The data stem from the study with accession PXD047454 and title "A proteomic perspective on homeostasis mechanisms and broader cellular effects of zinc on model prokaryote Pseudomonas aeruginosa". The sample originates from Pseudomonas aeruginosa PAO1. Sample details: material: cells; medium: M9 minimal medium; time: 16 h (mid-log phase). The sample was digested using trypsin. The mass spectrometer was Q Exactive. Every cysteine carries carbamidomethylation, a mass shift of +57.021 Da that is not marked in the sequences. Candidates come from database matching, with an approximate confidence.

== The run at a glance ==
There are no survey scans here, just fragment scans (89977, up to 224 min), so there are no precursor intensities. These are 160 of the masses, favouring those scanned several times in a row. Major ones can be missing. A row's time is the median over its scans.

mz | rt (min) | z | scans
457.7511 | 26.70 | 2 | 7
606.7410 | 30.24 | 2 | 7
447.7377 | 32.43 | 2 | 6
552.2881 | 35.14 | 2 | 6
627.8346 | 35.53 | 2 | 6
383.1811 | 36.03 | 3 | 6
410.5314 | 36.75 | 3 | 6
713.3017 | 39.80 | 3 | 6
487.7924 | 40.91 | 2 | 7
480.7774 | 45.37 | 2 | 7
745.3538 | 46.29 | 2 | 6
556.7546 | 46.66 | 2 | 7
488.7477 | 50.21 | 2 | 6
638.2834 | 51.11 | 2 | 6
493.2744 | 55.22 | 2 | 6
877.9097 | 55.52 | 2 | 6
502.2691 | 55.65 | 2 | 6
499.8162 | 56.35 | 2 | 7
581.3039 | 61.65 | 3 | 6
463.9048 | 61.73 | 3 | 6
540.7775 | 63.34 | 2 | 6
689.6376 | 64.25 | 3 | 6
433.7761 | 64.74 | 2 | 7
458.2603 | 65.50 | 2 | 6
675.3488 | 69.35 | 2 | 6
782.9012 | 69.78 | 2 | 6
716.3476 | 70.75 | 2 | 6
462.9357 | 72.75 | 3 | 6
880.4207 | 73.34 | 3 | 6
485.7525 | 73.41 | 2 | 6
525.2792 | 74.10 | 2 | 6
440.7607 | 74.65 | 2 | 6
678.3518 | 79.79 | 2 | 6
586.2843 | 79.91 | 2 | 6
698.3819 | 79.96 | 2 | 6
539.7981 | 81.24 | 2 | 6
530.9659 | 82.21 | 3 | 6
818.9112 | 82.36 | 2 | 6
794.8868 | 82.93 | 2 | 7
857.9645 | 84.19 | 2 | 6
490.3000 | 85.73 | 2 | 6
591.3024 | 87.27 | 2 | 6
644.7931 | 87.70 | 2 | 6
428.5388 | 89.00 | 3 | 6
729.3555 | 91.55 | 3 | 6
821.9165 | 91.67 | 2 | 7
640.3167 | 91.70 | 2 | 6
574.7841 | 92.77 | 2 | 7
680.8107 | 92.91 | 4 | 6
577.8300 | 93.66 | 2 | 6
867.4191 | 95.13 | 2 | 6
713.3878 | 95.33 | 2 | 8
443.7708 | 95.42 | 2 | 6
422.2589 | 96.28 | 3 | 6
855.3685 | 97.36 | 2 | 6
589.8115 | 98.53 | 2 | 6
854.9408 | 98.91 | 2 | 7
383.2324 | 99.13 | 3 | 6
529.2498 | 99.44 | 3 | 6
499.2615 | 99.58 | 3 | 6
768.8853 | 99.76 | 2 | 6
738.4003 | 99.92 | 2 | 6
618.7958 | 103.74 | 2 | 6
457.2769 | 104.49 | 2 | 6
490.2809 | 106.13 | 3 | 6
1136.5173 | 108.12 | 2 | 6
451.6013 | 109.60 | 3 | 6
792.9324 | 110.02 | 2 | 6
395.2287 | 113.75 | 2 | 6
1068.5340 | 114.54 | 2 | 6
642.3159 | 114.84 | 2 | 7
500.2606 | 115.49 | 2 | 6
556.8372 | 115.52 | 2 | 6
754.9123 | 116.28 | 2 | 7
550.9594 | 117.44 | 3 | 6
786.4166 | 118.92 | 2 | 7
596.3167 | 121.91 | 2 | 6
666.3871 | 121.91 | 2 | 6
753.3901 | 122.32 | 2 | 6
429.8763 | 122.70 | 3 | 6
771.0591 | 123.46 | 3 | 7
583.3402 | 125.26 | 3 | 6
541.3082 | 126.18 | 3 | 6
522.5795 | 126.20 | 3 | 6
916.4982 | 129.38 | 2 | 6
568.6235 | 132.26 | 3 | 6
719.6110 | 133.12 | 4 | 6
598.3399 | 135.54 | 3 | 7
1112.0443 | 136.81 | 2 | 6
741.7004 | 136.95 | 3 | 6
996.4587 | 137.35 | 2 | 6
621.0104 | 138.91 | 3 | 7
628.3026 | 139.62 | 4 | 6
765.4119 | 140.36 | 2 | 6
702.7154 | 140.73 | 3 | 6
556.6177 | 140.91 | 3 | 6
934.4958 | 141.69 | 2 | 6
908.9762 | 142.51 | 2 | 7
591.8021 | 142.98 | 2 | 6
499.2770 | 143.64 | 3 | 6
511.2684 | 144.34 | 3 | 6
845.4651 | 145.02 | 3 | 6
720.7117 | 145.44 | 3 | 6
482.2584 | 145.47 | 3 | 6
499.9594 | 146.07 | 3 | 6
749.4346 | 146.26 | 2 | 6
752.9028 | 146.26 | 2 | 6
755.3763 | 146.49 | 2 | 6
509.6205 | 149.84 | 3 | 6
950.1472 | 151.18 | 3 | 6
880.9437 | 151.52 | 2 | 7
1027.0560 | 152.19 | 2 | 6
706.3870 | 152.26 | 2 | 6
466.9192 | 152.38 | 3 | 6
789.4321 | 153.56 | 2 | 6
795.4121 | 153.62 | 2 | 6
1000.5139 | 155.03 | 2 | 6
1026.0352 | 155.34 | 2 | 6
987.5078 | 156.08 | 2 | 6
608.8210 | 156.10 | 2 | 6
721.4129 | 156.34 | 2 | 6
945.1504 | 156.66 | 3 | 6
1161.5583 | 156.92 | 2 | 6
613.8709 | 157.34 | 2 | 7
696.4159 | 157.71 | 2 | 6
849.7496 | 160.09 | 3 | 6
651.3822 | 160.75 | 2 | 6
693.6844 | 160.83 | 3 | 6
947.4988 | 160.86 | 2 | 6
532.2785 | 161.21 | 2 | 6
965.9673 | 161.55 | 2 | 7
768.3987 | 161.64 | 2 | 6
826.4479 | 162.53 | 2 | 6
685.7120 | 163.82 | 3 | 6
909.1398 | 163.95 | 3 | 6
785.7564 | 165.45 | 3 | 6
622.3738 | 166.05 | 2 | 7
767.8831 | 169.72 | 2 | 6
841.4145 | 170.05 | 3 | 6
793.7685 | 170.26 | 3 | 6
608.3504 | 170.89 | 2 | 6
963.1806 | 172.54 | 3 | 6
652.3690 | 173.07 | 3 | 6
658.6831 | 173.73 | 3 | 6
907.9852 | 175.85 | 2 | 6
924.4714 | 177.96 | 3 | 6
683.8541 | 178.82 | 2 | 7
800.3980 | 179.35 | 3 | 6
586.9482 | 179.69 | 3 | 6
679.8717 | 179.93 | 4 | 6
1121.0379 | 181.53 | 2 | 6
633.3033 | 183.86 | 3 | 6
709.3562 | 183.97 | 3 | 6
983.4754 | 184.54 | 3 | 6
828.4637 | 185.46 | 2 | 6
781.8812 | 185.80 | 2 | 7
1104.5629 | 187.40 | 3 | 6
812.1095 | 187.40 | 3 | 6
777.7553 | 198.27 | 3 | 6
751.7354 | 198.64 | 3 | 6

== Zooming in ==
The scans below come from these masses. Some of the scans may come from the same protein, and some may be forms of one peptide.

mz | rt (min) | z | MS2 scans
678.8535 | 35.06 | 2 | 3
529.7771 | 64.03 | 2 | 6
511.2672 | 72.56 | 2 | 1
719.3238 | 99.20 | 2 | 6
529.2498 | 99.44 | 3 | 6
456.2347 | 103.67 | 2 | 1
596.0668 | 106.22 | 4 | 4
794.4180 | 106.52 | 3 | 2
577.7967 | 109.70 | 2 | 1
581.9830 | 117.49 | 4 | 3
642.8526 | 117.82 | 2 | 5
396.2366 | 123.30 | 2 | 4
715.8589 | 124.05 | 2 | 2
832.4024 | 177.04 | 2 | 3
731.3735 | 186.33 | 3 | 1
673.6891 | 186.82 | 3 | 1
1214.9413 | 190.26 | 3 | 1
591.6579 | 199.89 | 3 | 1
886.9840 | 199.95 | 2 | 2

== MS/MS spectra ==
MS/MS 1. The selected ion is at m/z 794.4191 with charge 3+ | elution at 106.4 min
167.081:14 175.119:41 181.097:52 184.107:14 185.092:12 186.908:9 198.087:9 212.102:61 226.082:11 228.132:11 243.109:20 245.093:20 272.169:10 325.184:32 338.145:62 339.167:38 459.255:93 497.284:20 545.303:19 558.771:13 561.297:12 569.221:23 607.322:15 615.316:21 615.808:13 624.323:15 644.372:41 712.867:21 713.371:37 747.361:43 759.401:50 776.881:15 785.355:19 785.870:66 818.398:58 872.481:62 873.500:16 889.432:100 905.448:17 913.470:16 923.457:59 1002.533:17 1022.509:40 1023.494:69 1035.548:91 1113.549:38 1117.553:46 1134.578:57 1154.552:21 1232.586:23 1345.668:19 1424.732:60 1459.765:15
Leading candidate: EAHVGLTGGTPNLVYIDGKPSQK
Match confidence: 90%
Explained peaks: 325.18 [int(PNL)], 338.15 [b3], 459.26 [y4], 558.77 [b12-H2O++], 607.32 [b6], 615.32 [b13-H2O++], 615.81 [b13-NH3++], 624.32 [b13++], 644.37 [y6], 759.40 [y7], 872.48 [y8], 889.43 [b18-NH3++], 905.45 [b10-H2O], 923.46 [b10], 1035.55 [y9]

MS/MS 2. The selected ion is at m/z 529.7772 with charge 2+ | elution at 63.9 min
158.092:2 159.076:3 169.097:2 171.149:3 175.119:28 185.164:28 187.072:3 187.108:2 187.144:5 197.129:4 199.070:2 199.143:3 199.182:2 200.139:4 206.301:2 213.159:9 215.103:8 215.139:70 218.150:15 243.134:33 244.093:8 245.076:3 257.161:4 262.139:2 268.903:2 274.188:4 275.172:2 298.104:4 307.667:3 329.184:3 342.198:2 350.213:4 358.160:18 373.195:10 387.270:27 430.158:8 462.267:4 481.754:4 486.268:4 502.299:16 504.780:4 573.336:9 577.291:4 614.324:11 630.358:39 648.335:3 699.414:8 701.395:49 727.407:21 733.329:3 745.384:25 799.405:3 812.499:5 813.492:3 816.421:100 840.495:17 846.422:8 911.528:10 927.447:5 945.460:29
Leading candidate: LEDAGADIVR
Match confidence: 99%
Explained peaks: 158.09 [y1-NH3], 159.08 [int(DA-CO)], 175.12 [y1], 185.16 [int(IV-CO)], 187.07 [int(DA)], 213.16 [int(IV)], 215.14 [a2], 243.13 [b2], 244.09 [int(DAG)], 245.08 [int(ED)], 257.16 [y2-NH3], 274.19 [y2], 342.20 [y7-H2O++], 358.16 [b3], 387.27 [y3], 502.30 [y4], 573.34 [y5], 630.36 [y6], 701.40 [y7], 816.42 [y8], 927.45 [y9-H2O], 945.46 [y9]
Likely co-fragmented peptide: TIRDQLLAK, charge 2, m/z 529.32; its peaks: 218.15 [y2], 486.27 [b4], 614.32 [b5], 727.41 [b6], 840.50 [b7], 911.53 [b8]

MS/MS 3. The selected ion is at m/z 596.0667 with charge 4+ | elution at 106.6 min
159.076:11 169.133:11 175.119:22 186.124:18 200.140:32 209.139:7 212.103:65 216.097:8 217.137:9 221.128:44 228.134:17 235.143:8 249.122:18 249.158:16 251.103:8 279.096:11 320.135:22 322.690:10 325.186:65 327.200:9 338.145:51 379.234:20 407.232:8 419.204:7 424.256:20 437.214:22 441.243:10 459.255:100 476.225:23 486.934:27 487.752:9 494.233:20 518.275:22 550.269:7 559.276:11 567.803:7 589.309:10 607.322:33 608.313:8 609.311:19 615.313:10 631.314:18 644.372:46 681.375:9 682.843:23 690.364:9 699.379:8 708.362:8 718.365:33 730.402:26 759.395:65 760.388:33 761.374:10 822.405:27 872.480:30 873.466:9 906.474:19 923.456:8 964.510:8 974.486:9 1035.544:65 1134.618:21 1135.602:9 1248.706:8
The same neutral mass as scan 1, in a different charge state and at about the same time. Shared peaks include scan 1's b3, b6, b10, y4, y6, y7, y8 and y9.
Leading candidate: EAHVGLTGGTPNLVYIDGKPSQK
Match confidence: 99%
Explained peaks: 159.08 [int(TG)], 186.12 [int(GK)], 200.14 [int(NL-CO)], 212.10 [int(PN)], 216.10 [int(SQ)], 221.13 [y4-H2O++], 228.13 [int(NL)], 320.14 [b3-H2O], 322.69 [y6++], 325.19 [int(PNL)], 327.20 [int(NLV)], 338.15 [b3], 419.20 [b4-H2O], 424.26 [int(PNLV)], 437.21 [b4], 441.24 [y4-H2O], 459.26 [y4], 476.23 [b5-H2O], 486.93 [y13+++], 494.23 [b5], 518.28 [y9++], 567.80 [y10++], 589.31 [b6-H2O], 607.32 [b6], 615.31 [b13-H2O++], 644.37 [y6], 681.38 [y12++], 690.36 [b7-H2O], 708.36 [b7], 759.40 [y7], 822.41 [b9], 872.48 [y8], 923.46 [b10], 964.51 [y19-NH3++], 1035.54 [y9], 1134.62 [y10]

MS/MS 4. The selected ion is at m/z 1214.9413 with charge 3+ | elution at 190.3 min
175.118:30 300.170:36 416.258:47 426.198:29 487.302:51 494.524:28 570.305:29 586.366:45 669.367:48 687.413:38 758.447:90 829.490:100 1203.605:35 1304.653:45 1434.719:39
Leading candidate: IWVGNVPVGGDAPIAVQSMTNTETCDVAATVAQIR via the M+2 peak
Match confidence: 85%
Explained peaks: 175.12 [y1], 300.17 [b2], 416.26 [y3], 426.20 [int(PVGGD)], 487.30 [y4], 570.31 [b5], 586.37 [y5], 669.37 [b6], 687.41 [y6], 758.45 [y7], 829.49 [y8], 1203.61 [y11], 1304.65 [y12]

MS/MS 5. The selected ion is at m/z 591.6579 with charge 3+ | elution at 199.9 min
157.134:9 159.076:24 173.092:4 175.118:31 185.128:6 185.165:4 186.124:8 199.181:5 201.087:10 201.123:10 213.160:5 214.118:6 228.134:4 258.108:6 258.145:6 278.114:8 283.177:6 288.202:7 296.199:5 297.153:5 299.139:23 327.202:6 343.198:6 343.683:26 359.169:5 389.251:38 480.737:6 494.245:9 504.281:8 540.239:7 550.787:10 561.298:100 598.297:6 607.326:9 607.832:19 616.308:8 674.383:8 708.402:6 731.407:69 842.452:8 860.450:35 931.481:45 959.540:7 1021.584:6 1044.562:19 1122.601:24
Leading candidate: SAVGLGMLLAEGIGDTIR
Match confidence: 99%
Explained peaks: 157.13 [int(LA-CO)], 159.08 [b2], 173.09 [int(AE-CO)], 175.12 [y1], 185.13 [int(LA)], 186.12 [y3-H2O++], 201.09 [int(AE)], 228.13 [int(AVG)], 258.11 [int(AEG)], 258.15 [b3], 288.20 [y2], 297.15 [b4-H2O], 327.20 [int(VGLG)], 389.25 [y3], 504.28 [y4], 561.30 [y5], 598.30 [b7-H2O], 616.31 [b7], 674.38 [y6], 731.41 [y7], 860.45 [y8], 931.48 [y9], 1044.56 [y10]

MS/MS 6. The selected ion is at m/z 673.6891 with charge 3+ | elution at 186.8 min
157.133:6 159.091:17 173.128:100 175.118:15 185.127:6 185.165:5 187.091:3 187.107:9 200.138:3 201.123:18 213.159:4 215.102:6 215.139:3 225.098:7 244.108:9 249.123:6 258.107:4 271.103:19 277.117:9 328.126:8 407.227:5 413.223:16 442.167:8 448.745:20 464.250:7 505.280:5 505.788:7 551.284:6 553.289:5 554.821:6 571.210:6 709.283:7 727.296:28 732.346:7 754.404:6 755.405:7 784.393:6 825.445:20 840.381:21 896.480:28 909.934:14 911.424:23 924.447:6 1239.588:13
Leading candidate: IAEQVAAAAALVALGVENGHD
Match confidence: 99%
Explained peaks: 157.13 [a2], 185.13 [b2], 271.10 [y2], 328.13 [y3], 442.17 [y4], 553.29 [y11-H2O++], 571.21 [y5], 709.28 [y7-H2O], 727.30 [y7], 754.40 [b8], 825.45 [b9], 840.38 [y8], 896.48 [b10], 911.42 [y9]
Likely co-fragmented peptide: TVGWISHWQEMLSGPYK, charge 3, m/z 673.67; its peaks: 201.12 [b2], 407.23 [y3], 464.25 [y4], 551.28 [y5], 924.45 [y8]

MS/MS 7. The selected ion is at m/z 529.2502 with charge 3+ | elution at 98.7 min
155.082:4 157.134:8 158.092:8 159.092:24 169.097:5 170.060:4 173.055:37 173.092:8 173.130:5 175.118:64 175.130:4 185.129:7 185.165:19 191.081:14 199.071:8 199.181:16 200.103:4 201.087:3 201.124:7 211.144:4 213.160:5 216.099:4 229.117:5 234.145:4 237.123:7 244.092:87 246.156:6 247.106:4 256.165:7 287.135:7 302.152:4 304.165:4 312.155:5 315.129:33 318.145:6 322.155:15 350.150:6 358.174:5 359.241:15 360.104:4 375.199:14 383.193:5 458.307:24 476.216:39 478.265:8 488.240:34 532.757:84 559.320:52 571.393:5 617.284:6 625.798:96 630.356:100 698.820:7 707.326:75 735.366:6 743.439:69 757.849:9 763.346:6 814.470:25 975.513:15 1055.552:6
Leading candidate: unassigned

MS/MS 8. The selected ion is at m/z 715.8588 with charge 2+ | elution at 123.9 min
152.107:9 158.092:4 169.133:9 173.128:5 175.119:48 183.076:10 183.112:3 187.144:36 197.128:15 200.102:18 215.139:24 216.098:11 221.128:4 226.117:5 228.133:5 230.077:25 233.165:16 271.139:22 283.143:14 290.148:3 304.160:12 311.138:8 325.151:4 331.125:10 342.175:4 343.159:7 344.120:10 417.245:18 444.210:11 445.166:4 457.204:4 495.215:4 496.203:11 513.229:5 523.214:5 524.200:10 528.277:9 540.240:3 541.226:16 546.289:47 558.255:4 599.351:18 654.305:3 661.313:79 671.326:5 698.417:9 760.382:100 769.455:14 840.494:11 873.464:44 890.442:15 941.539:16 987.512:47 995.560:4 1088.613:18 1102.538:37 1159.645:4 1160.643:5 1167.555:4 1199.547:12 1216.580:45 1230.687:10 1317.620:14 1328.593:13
Leading candidate: LTNDNLVDELER
Match confidence: 99%
Explained peaks: 158.09 [y1-NH3], 175.12 [y1], 187.14 [a2], 197.13 [b2-H2O], 215.14 [b2], 216.10 [int(TN)], 228.13 [int(NL)], 230.08 [int(ND)], 304.16 [y2], 331.13 [int(TND)], 343.16 [int(DNL)], 344.12 [int(NDN)], 417.25 [y3], 444.21 [b4], 445.17 [int(TNDN)], 457.20 [int(NDNL)], 528.28 [y4-H2O], 540.24 [b5-H2O], 541.23 [b5-NH3], 546.29 [y4], 558.26 [b5], 654.31 [b6-NH3], 661.31 [y5], 671.33 [b6], 760.38 [y6], 873.46 [y7], 987.51 [y8], 1102.54 [y9], 1199.55 [y10-NH3], 1216.58 [y10], 1317.62 [y11]

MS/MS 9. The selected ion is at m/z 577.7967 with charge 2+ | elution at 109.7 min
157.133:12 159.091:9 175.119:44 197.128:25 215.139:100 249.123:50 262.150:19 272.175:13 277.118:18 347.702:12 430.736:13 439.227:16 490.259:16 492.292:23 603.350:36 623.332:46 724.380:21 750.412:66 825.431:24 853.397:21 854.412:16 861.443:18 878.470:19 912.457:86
Leading candidate: FEQFLVESR
Match confidence: 98%
Explained peaks: 175.12 [y1], 249.12 [a2], 262.15 [y2], 277.12 [b2], 430.74 [y7-H2O++], 490.26 [y4], 603.35 [y5], 750.41 [y6], 861.44 [y7-NH3], 878.47 [y7]
Likely co-fragmented peptide: EISTTMAFVR, charge 2, m/z 577.80; its peaks: 492.29 [y4], 623.33 [y5], 724.38 [y6], 825.43 [y7], 912.46 [y8]

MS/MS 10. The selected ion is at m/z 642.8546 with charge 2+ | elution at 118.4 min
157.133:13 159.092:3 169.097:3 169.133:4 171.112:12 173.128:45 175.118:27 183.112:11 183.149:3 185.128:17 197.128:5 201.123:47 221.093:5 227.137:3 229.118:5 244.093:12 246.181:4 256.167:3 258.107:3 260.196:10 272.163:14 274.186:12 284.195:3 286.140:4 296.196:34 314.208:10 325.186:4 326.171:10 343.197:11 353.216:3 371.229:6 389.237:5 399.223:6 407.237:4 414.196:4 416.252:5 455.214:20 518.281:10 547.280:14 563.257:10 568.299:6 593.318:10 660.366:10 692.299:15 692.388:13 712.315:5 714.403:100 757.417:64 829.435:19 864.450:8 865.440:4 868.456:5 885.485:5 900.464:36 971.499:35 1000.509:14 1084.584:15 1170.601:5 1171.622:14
Leading candidate: ISLAADPVEEIK
Match confidence: 99%
Explained peaks: 157.13 [int(LA-CO)], 169.13 [int(PV-CO)], 173.13 [a2], 183.11 [b2-H2O], 185.13 [int(LA)], 197.13 [int(PV)], 201.12 [b2], 229.12 [int(VE)], 256.17 [int(LAA)], 258.11 [int(AAD)], 260.20 [y2], 296.20 [b3-H2O], 314.21 [b3], 326.17 [int(PVE)], 343.20 [int(SLAA)], 371.23 [y3-H2O], 389.24 [y3], 455.21 [int(PVEE)], 518.28 [y4], 568.30 [int(PVEEI)], 714.40 [y6], 829.44 [y7], 900.46 [y8], 971.50 [y9], 1084.58 [y10], 1171.62 [y11]
Likely co-fragmented peptide: GVIHWVPAEGSVECEVR, charge 3, m/z 641.98; its peaks: 175.12 [y1], 274.19 [y2], 407.24 [b4], 563.26 [y4], 593.32 [b5], 692.30 [y5], 692.39 [b6]

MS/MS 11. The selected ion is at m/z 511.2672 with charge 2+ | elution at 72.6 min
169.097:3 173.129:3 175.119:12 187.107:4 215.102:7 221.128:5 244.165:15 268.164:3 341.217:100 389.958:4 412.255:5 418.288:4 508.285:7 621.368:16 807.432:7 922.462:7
Leading candidate: VDADIYVAR
Match confidence: 99%
Explained peaks: 175.12 [y1], 187.11 [a2], 215.10 [b2], 508.29 [y4], 621.37 [y5], 807.43 [y7], 922.46 [y8]

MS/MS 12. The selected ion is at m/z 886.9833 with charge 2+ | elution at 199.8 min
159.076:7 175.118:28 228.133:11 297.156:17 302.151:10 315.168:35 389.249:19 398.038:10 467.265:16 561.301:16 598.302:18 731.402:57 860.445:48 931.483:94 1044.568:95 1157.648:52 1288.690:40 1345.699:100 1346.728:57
The same neutral mass as scan 5, at another charge and at about the same time. Shared peaks include scan 5's b2, y1, y3, y5, y7, y8, y9 and y10.
Leading candidate: SAVGLGMLLAEGIGDTIR
Match confidence: 99%
Explained peaks: 159.08 [b2], 175.12 [y1], 228.13 [int(AVG)], 297.16 [b4-H2O], 302.15 [int(LGM)], 315.17 [b4], 389.25 [y3], 467.27 [b6-H2O], 561.30 [y5], 598.30 [b7-H2O], 731.40 [y7], 860.45 [y8], 931.48 [y9], 1044.57 [y10], 1157.65 [y11], 1288.69 [y12], 1345.70 [y13]

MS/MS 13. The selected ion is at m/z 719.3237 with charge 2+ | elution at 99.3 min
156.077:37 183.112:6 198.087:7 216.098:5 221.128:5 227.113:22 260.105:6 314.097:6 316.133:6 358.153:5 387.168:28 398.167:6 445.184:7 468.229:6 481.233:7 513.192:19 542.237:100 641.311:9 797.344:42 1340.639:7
Leading candidate: SQQNPRCPYCK
Match confidence: 35%
Explained peaks: 198.09 [b2-H2O], 216.10 [b2]

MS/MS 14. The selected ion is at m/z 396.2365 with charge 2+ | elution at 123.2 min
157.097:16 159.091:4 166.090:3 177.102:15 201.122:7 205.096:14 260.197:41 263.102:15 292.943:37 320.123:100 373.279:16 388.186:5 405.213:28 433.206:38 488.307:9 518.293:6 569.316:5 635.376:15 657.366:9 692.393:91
Leading candidate: VGFDILK
Match confidence: 99%
Explained peaks: 157.10 [b2], 260.20 [y2], 320.12 [int(GFD)], 373.28 [y3], 433.21 [int(GFDI)], 488.31 [y4], 635.38 [y5], 692.39 [y6]

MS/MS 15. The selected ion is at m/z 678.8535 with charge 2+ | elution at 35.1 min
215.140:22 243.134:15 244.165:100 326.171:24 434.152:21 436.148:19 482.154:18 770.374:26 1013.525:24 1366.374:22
Leading candidate: ELTPVDTNKDPK
Match confidence: 90%
Explained peaks: 215.14 [a2], 243.13 [b2], 244.17 [y2], 326.17 [b3-H2O], 1013.53 [y9]

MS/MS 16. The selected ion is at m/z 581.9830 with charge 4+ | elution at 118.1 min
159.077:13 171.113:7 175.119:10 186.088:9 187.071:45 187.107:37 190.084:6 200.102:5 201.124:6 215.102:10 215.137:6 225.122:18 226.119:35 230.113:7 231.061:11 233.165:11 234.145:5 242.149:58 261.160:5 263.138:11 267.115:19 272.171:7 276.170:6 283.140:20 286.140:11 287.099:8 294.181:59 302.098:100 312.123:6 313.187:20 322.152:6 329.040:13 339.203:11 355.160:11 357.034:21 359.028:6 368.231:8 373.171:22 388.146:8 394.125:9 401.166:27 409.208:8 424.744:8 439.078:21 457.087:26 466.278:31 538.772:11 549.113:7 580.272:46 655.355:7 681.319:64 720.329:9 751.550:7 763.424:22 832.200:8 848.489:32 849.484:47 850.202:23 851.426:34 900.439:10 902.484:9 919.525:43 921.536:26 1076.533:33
Leading candidate: no reliable match

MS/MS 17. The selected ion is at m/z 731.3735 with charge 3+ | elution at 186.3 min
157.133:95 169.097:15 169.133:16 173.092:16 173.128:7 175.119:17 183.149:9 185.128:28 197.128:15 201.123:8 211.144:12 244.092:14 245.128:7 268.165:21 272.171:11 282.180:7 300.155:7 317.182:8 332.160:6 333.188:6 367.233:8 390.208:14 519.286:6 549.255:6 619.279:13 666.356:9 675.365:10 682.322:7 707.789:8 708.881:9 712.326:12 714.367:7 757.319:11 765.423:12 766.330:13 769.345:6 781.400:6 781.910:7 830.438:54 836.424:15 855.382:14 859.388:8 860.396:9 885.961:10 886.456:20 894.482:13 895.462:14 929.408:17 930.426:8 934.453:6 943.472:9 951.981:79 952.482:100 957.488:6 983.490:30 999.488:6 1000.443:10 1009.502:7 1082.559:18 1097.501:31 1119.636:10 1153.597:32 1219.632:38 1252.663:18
Leading candidate: no peptide assigned

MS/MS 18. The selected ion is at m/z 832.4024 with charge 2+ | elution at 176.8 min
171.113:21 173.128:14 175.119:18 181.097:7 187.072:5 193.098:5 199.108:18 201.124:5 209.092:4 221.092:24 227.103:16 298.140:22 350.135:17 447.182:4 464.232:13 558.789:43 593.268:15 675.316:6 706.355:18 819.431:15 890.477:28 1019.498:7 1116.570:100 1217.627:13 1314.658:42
Leading candidate: YGEPTPEALLESAMR
Match confidence: 99%
Explained peaks: 171.11 [int(PT-CO)], 175.12 [y1], 181.10 [int(PT-H2O)], 187.07 [int(GE)], 193.10 [a2], 199.11 [int(PT)], 209.09 [int(EP-H2O)], 221.09 [b2], 227.10 [int(EP)], 298.14 [int(PEA)], 350.14 [b3], 447.18 [b4], 464.23 [y4], 558.79 [y10++], 593.27 [y5], 706.36 [y6], 819.43 [y7], 890.48 [y8], 1116.57 [y10], 1217.63 [y11], 1314.66 [y12]

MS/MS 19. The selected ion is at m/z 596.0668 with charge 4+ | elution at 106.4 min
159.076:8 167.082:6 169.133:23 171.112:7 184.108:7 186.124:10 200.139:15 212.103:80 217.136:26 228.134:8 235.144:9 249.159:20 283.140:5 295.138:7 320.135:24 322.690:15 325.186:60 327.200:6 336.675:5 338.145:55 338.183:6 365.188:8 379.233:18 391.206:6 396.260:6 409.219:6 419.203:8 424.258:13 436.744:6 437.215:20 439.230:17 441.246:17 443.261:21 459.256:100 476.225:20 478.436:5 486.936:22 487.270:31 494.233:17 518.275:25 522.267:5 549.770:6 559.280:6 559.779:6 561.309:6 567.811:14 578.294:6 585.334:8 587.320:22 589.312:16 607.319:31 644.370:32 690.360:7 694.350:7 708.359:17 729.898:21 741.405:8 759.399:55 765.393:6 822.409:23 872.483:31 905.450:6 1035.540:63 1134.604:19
Same precursor as scan 3 and at about the same time. Shared peaks include scan 3's y6++, y7, y8, y9, y9++, y10, y10++ and y13+++.
Leading candidate: EAHVGLTGGTPNLVYIDGKPSQK
Match confidence: 99%
Explained peaks: 159.08 [int(TG)], 171.11 [int(GL)], 184.11 [int(PN-CO)], 186.12 [int(GK)], 200.14 [int(NL-CO)], 212.10 [int(PN)], 228.13 [int(NL)], 320.14 [b3-H2O], 322.69 [y6++], 325.19 [int(PNL)], 327.20 [int(NLV)], 338.15 [b3], 409.22 [a4], 419.20 [b4-H2O], 424.26 [int(PNLV)], 436.74 [y8++], 437.22 [b4], 441.25 [y4-H2O], 459.26 [y4], 476.23 [b5-H2O], 486.94 [y13+++], 487.27 [y13+++ isotope], 494.23 [b5], 518.28 [y9++], 567.81 [y10++], 587.32 [int(PNLVY)], 589.31 [b6-H2O], 607.32 [b6], 644.37 [y6], 690.36 [b7-H2O], 708.36 [b7], 729.90 [y13++], 759.40 [y7], 765.39 [b8], 822.41 [b9], 872.48 [y8], 905.45 [b10-H2O], 1035.54 [y9], 1134.60 [y10]

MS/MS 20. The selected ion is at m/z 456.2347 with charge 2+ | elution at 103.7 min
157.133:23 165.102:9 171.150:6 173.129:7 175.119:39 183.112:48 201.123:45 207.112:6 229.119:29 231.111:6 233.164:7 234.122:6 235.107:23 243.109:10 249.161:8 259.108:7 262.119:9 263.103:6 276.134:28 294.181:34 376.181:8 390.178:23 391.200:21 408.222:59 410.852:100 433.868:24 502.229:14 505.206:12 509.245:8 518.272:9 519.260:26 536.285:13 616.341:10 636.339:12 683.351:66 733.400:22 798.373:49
Leading candidate: LDFQNFK
Match confidence: 99%
Explained peaks: 201.12 [a2], 229.12 [b2], 234.12 [int(NF-CO)], 235.11 [int(DF-CO)], 243.11 [int(QN)], 262.12 [int(NF)], 263.10 [int(DF)], 276.13 [int(FQ)], 294.18 [y2], 376.18 [b3], 390.18 [int(FQN)], 391.20 [y3-NH3], 408.22 [y3], 505.21 [int(DFQN)], 518.27 [y4-H2O], 519.26 [y4-NH3], 536.29 [y4], 683.35 [y5], 798.37 [y6]

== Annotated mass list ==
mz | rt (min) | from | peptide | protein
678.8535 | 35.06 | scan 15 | ELTPVDTNKDPK | rnc
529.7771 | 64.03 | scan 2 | LEDAGADIVR | ispG
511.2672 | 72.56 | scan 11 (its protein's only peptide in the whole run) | VDADIYVAR | Nudix hydrolase domain-containing protein (Q9HYD6) (rests on one peptide)
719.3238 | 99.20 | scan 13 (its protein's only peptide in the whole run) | SQQNPRCPYCK (only a guess) | Restriction alleviation protein, Lar family (A0A7S6G6A5), if the peptide is right (rests on one peptide)
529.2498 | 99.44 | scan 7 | no label | -
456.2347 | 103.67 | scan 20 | LDFQNFK | ispG
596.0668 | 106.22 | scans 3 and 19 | EAHVGLTGGTPNLVYIDGKPSQK | ispG
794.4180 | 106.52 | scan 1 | EAHVGLTGGTPNLVYIDGKPSQK | ispG
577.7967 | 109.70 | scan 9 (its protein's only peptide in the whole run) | FEQFLVESR | astD (rests on one peptide)
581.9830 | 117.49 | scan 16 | no label | -
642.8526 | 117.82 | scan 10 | ISLAADPVEEIK | ispG
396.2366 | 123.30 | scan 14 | VGFDILK | ispG
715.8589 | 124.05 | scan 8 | LTNDNLVDELER | ispG
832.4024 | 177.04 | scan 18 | YGEPTPEALLESAMR | ispG
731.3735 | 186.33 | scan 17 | no label | -
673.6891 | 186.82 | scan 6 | IAEQVAAAAALVALGVENGHD | rnc
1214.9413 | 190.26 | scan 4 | IWVGNVPVGGDAPIAVQSMTNTETCDVAATVAQIR via the M+2 peak | ispG
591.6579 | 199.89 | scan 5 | SAVGLGMLLAEGIGDTIR | ispG
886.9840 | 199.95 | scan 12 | SAVGLGMLLAEGIGDTIR | ispG

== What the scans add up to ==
- Scans 1, 2, 3, 4, 5, 8, 10, 12, 14, 18, 19 and 20: 9 peptides of 4-hydroxy-3-methylbut-2-en-1-yl diphosphate synthase (flavodoxin) (ispG, Q9HXJ4). These scans cover residues 17-51, 53-62, 151-165, 173-179, 222-258 and 317-351 of its 371 residues.
- Scans 6 and 15: 2 peptides of Ribonuclease 3 (rnc, Q9XCX9). These scans cover residues 145-156 and 209-229 of its 229 residues.